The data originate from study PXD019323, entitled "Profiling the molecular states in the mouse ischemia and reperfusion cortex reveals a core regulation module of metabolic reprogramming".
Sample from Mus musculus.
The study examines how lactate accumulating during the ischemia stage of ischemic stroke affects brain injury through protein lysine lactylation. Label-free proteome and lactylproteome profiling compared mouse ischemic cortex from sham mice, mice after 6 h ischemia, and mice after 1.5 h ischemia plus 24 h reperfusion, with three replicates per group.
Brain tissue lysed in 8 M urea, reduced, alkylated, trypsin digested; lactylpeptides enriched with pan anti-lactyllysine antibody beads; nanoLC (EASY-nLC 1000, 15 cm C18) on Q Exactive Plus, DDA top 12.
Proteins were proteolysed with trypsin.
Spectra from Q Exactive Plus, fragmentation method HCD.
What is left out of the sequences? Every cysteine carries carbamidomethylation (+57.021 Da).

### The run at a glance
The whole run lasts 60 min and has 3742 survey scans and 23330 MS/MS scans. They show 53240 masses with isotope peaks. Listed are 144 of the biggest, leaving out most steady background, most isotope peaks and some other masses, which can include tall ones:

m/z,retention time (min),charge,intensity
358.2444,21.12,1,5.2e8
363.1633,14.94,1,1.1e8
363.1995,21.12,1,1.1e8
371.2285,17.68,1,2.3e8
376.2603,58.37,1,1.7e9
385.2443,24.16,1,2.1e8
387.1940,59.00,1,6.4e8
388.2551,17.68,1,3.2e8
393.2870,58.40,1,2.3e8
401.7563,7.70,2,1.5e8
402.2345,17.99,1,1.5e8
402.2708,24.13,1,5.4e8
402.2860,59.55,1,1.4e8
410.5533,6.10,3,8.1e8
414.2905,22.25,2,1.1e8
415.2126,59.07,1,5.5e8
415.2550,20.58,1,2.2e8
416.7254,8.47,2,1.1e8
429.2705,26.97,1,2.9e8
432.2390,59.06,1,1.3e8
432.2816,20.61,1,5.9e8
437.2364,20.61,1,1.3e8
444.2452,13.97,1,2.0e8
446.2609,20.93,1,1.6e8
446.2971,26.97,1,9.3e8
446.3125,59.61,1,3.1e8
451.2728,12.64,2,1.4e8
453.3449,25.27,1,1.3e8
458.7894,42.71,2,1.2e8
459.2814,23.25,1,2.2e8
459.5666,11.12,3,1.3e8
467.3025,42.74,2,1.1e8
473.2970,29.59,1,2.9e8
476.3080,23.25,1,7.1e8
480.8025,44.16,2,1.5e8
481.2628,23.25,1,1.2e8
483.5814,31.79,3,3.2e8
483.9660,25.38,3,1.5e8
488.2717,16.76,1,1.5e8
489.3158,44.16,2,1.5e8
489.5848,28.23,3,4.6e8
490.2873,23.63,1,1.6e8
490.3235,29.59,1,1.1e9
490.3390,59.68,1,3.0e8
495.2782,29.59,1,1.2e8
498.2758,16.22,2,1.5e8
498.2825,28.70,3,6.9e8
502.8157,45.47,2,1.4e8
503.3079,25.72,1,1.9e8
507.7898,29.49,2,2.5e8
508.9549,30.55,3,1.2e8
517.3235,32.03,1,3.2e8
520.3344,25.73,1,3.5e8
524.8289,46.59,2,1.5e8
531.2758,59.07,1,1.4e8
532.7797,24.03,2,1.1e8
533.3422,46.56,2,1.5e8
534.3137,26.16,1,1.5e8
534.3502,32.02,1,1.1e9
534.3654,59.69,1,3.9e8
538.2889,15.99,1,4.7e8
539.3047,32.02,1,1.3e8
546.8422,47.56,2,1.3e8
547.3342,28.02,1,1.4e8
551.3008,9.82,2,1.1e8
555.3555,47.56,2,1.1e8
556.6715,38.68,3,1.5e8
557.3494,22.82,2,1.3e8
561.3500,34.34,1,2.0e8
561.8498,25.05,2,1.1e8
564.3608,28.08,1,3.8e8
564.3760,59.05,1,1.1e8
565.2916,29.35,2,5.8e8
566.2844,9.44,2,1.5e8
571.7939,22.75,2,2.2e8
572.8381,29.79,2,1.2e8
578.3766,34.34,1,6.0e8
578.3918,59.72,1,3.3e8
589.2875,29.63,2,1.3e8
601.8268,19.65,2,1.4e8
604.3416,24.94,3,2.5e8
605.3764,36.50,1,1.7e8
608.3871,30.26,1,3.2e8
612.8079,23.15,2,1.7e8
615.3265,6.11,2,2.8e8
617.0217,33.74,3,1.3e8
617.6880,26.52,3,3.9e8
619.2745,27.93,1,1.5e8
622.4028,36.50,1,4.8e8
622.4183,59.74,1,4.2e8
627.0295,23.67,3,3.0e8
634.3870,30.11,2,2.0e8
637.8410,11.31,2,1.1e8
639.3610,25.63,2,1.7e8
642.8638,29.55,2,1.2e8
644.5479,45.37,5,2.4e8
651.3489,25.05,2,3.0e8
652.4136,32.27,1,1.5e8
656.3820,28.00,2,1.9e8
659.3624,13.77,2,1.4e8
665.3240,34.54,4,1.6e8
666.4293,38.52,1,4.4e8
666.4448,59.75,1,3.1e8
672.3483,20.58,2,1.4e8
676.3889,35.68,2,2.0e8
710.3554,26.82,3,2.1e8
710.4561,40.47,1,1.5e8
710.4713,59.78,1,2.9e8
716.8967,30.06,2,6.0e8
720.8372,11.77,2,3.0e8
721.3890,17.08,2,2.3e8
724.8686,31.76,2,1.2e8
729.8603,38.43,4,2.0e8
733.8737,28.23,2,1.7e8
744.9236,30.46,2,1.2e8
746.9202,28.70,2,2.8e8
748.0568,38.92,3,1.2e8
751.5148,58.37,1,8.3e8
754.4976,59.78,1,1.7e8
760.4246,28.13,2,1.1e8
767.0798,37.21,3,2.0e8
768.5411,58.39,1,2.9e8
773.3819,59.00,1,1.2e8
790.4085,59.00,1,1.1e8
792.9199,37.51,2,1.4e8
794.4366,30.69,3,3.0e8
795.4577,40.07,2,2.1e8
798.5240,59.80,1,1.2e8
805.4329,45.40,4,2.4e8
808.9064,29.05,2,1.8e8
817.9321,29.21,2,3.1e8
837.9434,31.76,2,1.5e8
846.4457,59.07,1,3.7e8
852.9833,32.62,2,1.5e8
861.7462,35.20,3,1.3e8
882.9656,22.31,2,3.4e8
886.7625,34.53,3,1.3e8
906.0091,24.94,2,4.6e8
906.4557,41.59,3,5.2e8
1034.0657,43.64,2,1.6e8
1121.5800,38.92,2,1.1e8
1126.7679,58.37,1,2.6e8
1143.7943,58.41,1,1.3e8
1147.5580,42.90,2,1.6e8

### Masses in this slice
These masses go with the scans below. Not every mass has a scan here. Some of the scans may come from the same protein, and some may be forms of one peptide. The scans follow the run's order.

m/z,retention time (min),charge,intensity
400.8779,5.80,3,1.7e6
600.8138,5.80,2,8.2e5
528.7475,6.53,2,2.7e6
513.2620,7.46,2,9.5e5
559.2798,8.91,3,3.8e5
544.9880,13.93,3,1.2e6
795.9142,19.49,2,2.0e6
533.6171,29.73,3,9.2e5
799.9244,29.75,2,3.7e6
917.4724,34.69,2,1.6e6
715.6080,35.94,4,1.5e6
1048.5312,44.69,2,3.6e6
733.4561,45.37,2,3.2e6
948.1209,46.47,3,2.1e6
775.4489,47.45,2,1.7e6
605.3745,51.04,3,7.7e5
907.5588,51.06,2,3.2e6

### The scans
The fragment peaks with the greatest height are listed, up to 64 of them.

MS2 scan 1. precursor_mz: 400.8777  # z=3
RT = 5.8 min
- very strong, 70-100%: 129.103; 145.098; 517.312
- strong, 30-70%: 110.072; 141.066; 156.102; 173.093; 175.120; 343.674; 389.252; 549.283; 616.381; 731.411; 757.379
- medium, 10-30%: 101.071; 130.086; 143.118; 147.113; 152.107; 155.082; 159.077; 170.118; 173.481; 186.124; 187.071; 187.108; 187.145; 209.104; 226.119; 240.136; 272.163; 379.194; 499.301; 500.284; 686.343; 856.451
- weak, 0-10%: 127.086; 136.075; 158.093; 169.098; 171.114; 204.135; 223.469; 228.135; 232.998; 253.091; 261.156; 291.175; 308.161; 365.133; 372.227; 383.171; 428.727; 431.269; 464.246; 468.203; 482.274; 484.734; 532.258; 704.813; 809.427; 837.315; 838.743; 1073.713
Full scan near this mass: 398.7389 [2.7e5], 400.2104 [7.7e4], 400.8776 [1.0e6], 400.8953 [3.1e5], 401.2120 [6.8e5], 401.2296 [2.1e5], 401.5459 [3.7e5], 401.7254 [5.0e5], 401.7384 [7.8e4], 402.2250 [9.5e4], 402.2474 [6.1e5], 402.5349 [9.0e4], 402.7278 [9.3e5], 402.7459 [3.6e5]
Identified fragments: 110.07 imm. H; 143.12 int AV-28; 145.10 a2; 155.08 b2-18; 158.09 y1-17; 171.11 int AV; 173.09 b2; 175.12 y1; 209.10 int AH; 272.16 int TAV; 343.67 y4^2; 372.23 y2-17; 379.19 y5^2; 389.25 y2; 428.73 y6^2; 464.25 y7^2; 468.20 int VAHC; 532.26 y3-17; 549.28 y3; 686.34 y4; 757.38 y5; 856.45 y6
Best hit: TATAVAHCK[hydroxyisobutyryl]R (prob. 90%)

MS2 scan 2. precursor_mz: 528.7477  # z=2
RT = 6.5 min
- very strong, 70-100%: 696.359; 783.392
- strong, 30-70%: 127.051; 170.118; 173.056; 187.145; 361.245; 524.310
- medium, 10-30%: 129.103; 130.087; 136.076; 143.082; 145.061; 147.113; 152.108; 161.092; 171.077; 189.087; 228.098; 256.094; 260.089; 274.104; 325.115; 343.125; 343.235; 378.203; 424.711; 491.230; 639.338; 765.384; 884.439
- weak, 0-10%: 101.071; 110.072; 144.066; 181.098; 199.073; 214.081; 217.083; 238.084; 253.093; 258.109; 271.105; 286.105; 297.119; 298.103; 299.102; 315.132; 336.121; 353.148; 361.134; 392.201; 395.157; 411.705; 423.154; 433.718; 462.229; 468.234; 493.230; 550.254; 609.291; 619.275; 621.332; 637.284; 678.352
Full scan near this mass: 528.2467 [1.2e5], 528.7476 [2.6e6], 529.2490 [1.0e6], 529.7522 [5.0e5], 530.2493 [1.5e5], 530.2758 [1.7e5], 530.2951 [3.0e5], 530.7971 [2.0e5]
Identified fragments: 129.10 y1-18; 130.09 y1-17; 136.08 imm. Y; 145.06 a2; 147.11 y1; 161.09 int TS-28; 171.08 int TS-18; 173.06 b2; 189.09 int TS; 199.07 int DT-18; 217.08 int DT; 256.09 b3-18; 260.09 int SGD; 274.10 b3; 336.12 int GDY; 343.13 b4-18; 343.24 y2-18; 361.13 b4; 361.25 y2; 378.20 int YK[hydroxyisobutyryl]; 392.20 y6^2; 423.15 int SGDY; 433.72 y7-18^2; 491.23 y8-18^2; 493.23 int DYK[hydroxyisobutyryl]; 524.31 y3; 550.25 int GDYK[hydroxyisobutyryl]; 621.33 y4-18; 639.34 y4; 678.35 y5-18; 696.36 y5; 765.38 y6-18; 783.39 y6; 884.44 y7
Best hit: GDTSGDYK[hydroxyisobutyryl]K (prob. 90%)

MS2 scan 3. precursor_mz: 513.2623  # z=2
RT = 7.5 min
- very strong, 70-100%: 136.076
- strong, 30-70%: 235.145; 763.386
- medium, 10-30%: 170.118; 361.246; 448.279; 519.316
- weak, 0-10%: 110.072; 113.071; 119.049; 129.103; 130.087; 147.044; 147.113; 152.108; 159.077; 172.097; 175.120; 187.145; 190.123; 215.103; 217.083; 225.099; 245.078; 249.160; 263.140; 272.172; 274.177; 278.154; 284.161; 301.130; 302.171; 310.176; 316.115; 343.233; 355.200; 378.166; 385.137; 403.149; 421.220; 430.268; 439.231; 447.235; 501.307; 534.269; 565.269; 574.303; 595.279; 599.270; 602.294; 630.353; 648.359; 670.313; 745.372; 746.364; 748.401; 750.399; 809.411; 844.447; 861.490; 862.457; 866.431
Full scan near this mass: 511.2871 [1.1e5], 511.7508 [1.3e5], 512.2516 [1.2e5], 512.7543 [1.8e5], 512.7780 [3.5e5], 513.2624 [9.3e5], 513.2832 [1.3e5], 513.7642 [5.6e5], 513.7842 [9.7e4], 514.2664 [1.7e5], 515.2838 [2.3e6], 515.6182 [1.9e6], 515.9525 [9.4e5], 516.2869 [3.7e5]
Identified fragments: 129.10 y1-18; 130.09 y1-17; 136.08 imm. Y; 147.11 y1; 159.08 int AS; 215.10 int VD; 217.08 int DE-28; 235.15 a2; 245.08 int DE; 263.14 b2; 274.18 int SK[hydroxyisobutyryl]-28; 284.16 int SK[hydroxyisobutyryl]-18; 302.17 int SK[hydroxyisobutyryl]; 316.12 int DEA; 343.23 y2-18; 361.25 y2; 378.17 b3; 403.15 int DEAS; 430.27 y3-18; 448.28 y3; 501.31 y4-18; 519.32 y4; 630.35 y5-18; 648.36 y5; 745.37 y6-18; 746.36 y6-17; 763.39 y6; 844.45 y7-18; 862.46 y7
Best hit: YVDEASK[hydroxyisobutyryl]K (prob. 90%)

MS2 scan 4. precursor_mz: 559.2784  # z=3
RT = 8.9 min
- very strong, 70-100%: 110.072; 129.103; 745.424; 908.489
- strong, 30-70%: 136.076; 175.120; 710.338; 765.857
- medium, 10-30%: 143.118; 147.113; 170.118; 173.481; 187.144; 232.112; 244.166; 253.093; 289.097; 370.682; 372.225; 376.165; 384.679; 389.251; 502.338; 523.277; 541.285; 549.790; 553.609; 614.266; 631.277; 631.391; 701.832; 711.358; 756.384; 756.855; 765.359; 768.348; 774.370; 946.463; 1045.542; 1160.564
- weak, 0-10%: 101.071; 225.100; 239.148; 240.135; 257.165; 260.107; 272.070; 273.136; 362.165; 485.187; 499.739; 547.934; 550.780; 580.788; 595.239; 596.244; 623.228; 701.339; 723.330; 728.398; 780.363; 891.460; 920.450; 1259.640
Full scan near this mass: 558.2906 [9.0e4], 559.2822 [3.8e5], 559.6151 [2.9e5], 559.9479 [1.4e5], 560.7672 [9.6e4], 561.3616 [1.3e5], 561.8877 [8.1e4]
Identified fragments: 101.07 imm. Q; 110.07 imm. H; 136.08 imm. Y; 175.12 y1; 225.10 int DH-28; 232.11 int CV-28; 239.15 b2-18; 240.14 b2-17; 253.09 int DH; 257.17 b2; 260.11 int CV; 289.10 int QC; 372.23 y2-17; 376.17 b6-17^2; 384.68 b6^2; 389.25 y2; 502.34 y3; 523.28 y7^2; 553.61 precursor-17^3; 580.79 y8^2; 614.27 b5-17; 701.34 y10-18^2; 701.83 y10-17^2; 710.34 y10^2; 728.40 y5-17; 745.42 y5; 765.36 y11-18^2; 765.86 y11-17^2; 768.35 b6; 774.37 y11^2; 891.46 y6-17; 908.49 y6; 1045.54 y7; 1160.56 y8; 1259.64 y9
Best hit: KQCVDHYNEIK[hydroxyisobutyryl]R (prob. 90%)

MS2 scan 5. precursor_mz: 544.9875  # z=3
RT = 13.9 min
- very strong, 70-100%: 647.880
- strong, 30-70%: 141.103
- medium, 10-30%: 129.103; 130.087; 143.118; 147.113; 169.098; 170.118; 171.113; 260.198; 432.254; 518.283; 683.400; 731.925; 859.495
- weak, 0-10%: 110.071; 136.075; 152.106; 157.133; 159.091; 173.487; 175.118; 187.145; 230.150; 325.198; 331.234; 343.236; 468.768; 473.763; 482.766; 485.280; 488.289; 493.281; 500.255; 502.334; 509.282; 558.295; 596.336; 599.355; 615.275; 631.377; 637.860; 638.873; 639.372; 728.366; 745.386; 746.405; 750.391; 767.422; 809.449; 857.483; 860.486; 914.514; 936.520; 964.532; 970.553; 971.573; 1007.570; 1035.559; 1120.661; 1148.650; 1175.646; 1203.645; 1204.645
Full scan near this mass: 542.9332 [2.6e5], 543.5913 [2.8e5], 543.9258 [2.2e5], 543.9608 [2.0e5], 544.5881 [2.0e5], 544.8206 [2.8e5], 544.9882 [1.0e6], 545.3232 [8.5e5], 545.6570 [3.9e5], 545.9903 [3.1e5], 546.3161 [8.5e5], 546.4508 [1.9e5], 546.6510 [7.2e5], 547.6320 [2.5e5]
Identified fragments: 129.10 y1-18; 130.09 y1-17; 141.10 int AP-28; 143.12 a2; 147.11 y1; 169.10 int AP; 171.11 b2; 260.20 y2; 325.20 int PAR; 331.23 y3; 488.29 y14^3; 509.28 int PARPS; 599.36 y11^2; 638.87 y12-18^2; 639.37 y12-17^2; 647.88 y12^2; 683.40 y13^2; 731.93 y14^2; 970.55 y9
Best hit: VAPAPARPSGPSK[hydroxyisobutyryl]ALK (prob. 75%)

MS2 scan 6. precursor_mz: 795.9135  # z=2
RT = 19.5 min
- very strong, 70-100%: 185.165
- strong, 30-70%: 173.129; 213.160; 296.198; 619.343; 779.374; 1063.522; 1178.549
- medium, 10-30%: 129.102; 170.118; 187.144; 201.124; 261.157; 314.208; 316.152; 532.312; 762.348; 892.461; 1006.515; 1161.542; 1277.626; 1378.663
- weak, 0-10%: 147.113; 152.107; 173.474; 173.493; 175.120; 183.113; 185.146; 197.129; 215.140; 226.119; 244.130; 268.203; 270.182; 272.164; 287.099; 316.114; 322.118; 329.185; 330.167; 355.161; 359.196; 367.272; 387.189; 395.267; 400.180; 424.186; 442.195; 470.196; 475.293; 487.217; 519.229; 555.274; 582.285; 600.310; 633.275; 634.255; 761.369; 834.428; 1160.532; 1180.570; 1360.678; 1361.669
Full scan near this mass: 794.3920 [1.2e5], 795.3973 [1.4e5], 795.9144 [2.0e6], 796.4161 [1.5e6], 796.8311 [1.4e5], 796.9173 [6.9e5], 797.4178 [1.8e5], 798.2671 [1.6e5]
Identified fragments: 129.10 y1-18; 147.11 y1; 173.13 int TV-28; 183.11 int TV-18; 185.17 a2; 187.14 int IT-28; 197.13 int IT-18; 201.12 int TV; 213.16 b2; 215.14 int IT; 244.13 y2-17; 261.16 y2; 272.16 int GK[hydroxyisobutyryl]; 287.10 int DGN; 296.20 b3-18; 314.21 b3; 316.15 int TVD; 329.19 int K[hydroxyisobutyryl]N; 359.20 int SGK[hydroxyisobutyryl]; 395.27 b4-18; 475.29 y3; 532.31 y4; 619.34 y5; 761.37 y6-18; 762.35 y6-17; 779.37 y6; 892.46 y7; 1063.52 y9; 1160.53 y10-18; 1178.55 y10; 1277.63 y11; 1378.66 y12
Best hit: VITVDGNICSGK[hydroxyisobutyryl]NK (prob. 90%)

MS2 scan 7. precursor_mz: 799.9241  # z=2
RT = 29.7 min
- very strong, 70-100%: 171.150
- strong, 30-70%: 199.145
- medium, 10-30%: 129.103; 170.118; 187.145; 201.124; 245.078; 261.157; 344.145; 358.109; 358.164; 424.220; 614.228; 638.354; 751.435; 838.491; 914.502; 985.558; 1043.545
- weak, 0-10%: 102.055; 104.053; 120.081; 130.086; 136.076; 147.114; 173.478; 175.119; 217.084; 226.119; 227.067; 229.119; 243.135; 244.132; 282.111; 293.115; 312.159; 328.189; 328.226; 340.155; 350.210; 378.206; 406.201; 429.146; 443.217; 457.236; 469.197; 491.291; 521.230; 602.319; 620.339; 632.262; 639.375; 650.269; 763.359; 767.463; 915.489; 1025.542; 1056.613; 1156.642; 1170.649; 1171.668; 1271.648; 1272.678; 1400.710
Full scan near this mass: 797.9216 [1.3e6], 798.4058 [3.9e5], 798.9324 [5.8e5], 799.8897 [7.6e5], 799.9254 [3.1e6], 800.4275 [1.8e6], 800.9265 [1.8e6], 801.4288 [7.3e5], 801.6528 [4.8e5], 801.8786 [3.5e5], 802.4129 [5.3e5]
Identified fragments: 102.06 imm. E; 129.10 y1-18; 130.09 y1-17; 136.08 imm. Y; 147.11 y1; 171.15 a2; 199.15 b2; 201.12 int VE-28; 217.08 int ED-28; 227.07 int ED-18; 229.12 int VE; 243.14 int IE; 244.13 y2-17; 245.08 int ED; 261.16 y2; 293.12 int EY; 328.19 b3; 328.23 int LK[hydroxyisobutyryl]; 340.16 int EDI-18; 344.15 int VED; 350.21 int K[hydroxyisobutyryl]Y-28; 358.16 int EDI; 378.21 int K[hydroxyisobutyryl]Y; 406.20 int IEY; 424.22 y3; 443.22 b4; 491.29 int YLK[hydroxyisobutyryl]; 521.23 int DIEY; 620.34 y4-18; 638.35 y4; 751.44 y5; 914.50 y6; 1025.54 y7-18; 1043.55 y7; 1156.64 y8; 1271.65 y9; 1400.71 y10
Best hit: VVEDIEYLK[hydroxyisobutyryl]YNK (prob. 90%)

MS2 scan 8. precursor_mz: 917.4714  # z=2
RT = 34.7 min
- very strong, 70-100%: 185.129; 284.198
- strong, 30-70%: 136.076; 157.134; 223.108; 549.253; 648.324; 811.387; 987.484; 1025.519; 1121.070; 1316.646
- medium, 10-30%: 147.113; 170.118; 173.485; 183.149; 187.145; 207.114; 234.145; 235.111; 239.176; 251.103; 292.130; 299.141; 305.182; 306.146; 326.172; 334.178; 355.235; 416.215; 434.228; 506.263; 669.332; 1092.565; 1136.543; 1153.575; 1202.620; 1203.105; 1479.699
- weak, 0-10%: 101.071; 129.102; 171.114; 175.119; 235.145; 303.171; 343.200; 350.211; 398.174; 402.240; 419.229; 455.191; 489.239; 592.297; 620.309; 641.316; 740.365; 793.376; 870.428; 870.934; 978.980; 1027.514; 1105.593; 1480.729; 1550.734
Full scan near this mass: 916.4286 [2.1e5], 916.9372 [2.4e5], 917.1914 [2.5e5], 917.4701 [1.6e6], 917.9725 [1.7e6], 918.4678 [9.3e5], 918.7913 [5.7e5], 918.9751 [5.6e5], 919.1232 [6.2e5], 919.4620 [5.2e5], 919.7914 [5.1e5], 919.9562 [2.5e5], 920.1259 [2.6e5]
Identified fragments: 101.07 imm. Q; 129.10 y1-18; 136.08 imm. Y; 147.11 y1; 157.13 a2; 171.11 int VA; 185.13 b2; 234.15 y2; 284.20 b3; 292.13 int YQ; 305.18 y3; 334.18 int VAY; 343.20 int QK[hydroxyisobutyryl]; 355.24 b4; 398.17 int AYY; 416.22 y4-18; 434.23 y4; 455.19 int YYQ; 506.26 int YQK[hydroxyisobutyryl]; 549.25 y5; 592.30 int K[hydroxyisobutyryl]YVD; 648.32 y6; 740.37 y11^2; 793.38 y7-18; 811.39 y7; 1025.52 y8; 1136.54 y9-17; 1153.58 y9; 1316.65 y10; 1479.70 y11; 1550.73 y12
Best hit: ALVAYYQK[hydroxyisobutyryl]YVDEASK (prob. 90%)

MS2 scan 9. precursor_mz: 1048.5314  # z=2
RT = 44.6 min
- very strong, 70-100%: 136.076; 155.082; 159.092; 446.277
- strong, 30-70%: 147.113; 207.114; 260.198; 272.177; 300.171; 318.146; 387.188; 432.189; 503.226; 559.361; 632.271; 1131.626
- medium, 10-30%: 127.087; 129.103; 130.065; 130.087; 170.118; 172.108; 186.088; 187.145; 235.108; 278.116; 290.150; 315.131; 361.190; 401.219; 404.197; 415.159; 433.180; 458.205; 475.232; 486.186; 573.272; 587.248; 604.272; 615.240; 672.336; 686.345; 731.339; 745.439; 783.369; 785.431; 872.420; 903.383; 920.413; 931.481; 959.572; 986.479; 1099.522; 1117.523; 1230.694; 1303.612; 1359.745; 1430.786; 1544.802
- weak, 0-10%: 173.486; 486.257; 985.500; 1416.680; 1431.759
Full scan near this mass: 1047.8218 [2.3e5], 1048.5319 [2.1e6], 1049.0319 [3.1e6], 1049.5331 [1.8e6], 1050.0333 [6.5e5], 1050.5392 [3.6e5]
Identified fragments: 129.10 y1-18; 130.09 y1-17; 136.08 imm. Y; 147.11 y1; 159.09 imm. W; 207.11 a2; 235.11 b2; 260.20 y2; 315.13 int NAE; 318.15 int PGY; 387.19 int GDK[hydroxyisobutyryl]; 432.19 int PGYN; 446.28 y3; 486.26 int VGDK[hydroxyisobutyryl]; 503.23 int PGYNA; 559.36 y4; 573.27 int GDK[hydroxyisobutyryl]W; 632.27 int PGYNAE; 745.44 y5; 931.48 y15^2; 959.57 y6; 1131.63 y8; 1230.69 y9; 1359.75 y10; 1430.79 y11; 1544.80 y12
Best hit: YAPGYNAEVGDK[hydroxyisobutyryl]WIWLK (prob. 90%)

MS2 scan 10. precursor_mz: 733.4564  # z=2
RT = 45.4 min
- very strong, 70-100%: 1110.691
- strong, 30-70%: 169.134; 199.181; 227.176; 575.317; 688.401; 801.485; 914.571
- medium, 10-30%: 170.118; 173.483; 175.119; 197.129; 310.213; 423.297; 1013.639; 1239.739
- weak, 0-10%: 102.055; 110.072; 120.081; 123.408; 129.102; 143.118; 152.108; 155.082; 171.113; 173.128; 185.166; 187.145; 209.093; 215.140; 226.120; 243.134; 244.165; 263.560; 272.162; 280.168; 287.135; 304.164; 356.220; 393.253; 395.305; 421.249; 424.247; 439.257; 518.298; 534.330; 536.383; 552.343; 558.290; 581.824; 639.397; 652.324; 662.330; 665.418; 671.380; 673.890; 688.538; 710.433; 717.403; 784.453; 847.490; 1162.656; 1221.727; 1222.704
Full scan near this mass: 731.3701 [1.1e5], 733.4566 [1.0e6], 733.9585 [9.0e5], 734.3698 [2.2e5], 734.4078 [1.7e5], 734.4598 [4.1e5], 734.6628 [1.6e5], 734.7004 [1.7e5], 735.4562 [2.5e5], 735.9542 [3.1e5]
Identified fragments: 102.06 imm. E; 143.12 int LG-28; 169.13 int PV-28; 171.11 int LG; 175.12 y1; 197.13 int PV; 199.18 a2; 215.14 int LE-28; 227.18 b2; 243.13 int LE; 244.17 int GK[hydroxyisobutyryl]-28; 272.16 int GK[hydroxyisobutyryl]; 287.14 y2-17; 304.16 y2; 310.21 int PVL; 356.22 b3; 423.30 int PVLL; 439.26 int LEPV; 518.30 y3; 534.33 b5-18; 536.38 int PVLLL; 552.34 b5; 558.29 y4-17; 575.32 y4; 671.38 y5-17; 688.40 y5; 784.45 y6-17; 801.49 y6; 914.57 y7; 1013.64 y8; 1110.69 y9; 1221.73 y10-18; 1222.70 y10-17; 1239.74 y10
Best hit: LLEPVLLLGK[hydroxyisobutyryl]ER (prob. 90%)

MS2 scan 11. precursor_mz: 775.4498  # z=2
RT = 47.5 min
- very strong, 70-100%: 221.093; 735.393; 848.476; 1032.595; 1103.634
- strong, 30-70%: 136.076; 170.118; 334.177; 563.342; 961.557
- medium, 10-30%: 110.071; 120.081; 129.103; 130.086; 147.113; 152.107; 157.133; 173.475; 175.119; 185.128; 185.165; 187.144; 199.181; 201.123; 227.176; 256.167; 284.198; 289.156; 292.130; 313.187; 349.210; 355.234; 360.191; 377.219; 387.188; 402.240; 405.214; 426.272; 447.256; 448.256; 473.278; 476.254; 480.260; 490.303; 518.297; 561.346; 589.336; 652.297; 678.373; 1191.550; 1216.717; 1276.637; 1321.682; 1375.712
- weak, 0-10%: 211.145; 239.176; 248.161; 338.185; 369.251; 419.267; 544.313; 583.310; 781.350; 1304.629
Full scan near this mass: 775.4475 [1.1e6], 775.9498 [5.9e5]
Identified fragments: 129.10 y1-18; 130.09 y1-17; 136.08 imm. Y; 147.11 y1; 157.13 int LA-28; 185.13 int LA; 199.18 int LL-28; 221.09 b2; 227.18 int LL; 248.16 y2; 256.17 int LAA; 284.20 int GLL; 334.18 b3; 349.21 y3; 355.23 int GLLA; 369.25 int LLAA; 387.19 int GDK[hydroxyisobutyryl]; 419.27 a4; 447.26 b4; 490.30 a5; 518.30 b5; 563.34 y4; 589.34 b6; 678.37 y5; 735.39 y6; 848.48 y7; 961.56 y8; 1032.60 y9; 1103.63 y10; 1216.72 y11
Best hit: YGLLAAILGDK[hydroxyisobutyryl]TTK (prob. 90%)

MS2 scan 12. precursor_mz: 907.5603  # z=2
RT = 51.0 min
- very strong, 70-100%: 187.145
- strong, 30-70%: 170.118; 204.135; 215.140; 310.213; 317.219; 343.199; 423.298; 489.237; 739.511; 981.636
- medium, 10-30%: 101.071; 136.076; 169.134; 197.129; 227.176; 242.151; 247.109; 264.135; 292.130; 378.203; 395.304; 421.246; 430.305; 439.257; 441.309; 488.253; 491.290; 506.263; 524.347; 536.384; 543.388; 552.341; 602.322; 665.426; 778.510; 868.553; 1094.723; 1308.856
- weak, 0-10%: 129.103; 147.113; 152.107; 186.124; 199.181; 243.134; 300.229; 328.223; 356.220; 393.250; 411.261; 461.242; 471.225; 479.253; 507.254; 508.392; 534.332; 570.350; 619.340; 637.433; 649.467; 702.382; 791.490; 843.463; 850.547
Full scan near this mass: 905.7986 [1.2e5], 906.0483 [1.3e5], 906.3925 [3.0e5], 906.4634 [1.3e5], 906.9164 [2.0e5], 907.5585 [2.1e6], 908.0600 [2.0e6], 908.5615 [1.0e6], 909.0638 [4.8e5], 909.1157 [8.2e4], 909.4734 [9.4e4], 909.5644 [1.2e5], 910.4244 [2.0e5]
Identified fragments: 101.07 imm. Q; 129.10 y1-18; 136.08 imm. Y; 147.11 y1; 186.12 y2-18; 187.15 a2; 197.13 b2-18; 199.18 int LL-28; 204.14 y2; 215.14 b2; 227.18 int LL; 242.15 int LQ; 243.13 int LE; 264.14 int QY-28; 292.13 int QY; 300.23 int K[hydroxyisobutyryl]L-28; 310.21 int PVL; 317.22 y3; 328.22 int K[hydroxyisobutyryl]L; 343.20 b3; 356.22 int LLE; 378.20 int YK[hydroxyisobutyryl]; 423.30 int PVLL; 430.31 y4; 439.26 int LEPV; 441.31 int K[hydroxyisobutyryl]LL; 488.25 b4-18; 489.24 b4-17; 491.29 int YK[hydroxyisobutyryl]L; 506.26 b4; 536.38 int PVLLL; 543.39 y5; 570.35 int K[hydroxyisobutyryl]LLE; 702.38 b5-18; 739.51 y7; 791.49 y13-18^2; 850.55 y8-18; 868.55 y8; 981.64 y9; 1094.72 y10; 1308.86 y11
Best hit: TLQYK[hydroxyisobutyryl]LLEPVLLLGK (prob. 90%)

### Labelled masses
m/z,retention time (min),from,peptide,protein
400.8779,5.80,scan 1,TATAVAHCK[hydroxyisobutyryl]R,Rps16
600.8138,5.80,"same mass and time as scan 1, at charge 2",TATAVAHCK[hydroxyisobutyryl]R,Rps16
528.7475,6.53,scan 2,GDTSGDYK[hydroxyisobutyryl]K,Anxa5
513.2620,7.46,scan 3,YVDEASK[hydroxyisobutyryl]K,Rps16
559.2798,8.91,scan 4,KQCVDHYNEIK[hydroxyisobutyryl]R,Ndufa10
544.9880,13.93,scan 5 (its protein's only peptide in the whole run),VAPAPARPSGPSK[hydroxyisobutyryl]ALK (uncertain),"Arcn1, if the peptide is right (rests on one peptide)"
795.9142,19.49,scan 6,VITVDGNICSGK[hydroxyisobutyryl]NK,Ndufa10
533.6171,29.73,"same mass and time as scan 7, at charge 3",VVEDIEYLK[hydroxyisobutyryl]YNK,Ndufa10
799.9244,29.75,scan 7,VVEDIEYLK[hydroxyisobutyryl]YNK,Ndufa10
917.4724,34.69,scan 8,ALVAYYQK[hydroxyisobutyryl]YVDEASK,Rps16
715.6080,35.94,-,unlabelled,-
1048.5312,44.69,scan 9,YAPGYNAEVGDK[hydroxyisobutyryl]WIWLK,Ndufa10
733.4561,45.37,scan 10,LLEPVLLLGK[hydroxyisobutyryl]ER,Rps16
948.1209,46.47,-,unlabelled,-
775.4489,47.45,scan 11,YGLLAAILGDK[hydroxyisobutyryl]TTK,Ndufa10
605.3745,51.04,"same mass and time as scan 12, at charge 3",TLQYK[hydroxyisobutyryl]LLEPVLLLGK,Rps16
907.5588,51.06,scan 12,TLQYK[hydroxyisobutyryl]LLEPVLLLGK,Rps16

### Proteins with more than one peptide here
- Scans 1, 3, 8, 10 and 12: 5 peptides of Small ribosomal subunit protein uS9 (Rps16, P14131). These scans cover residues 18-27, 46-62 and 91-106 of its 146 residues.
- Scans 4, 6, 7, 9 and 11: 5 peptides of NADH dehydrogenase [ubiquinone] 1 alpha subcomplex subunit 10, mitochondrial (Ndufa10, Q99LC3). These scans cover residues 38-51, 59-72, 181-192, 269-280 and 339-355 of its 355 residues.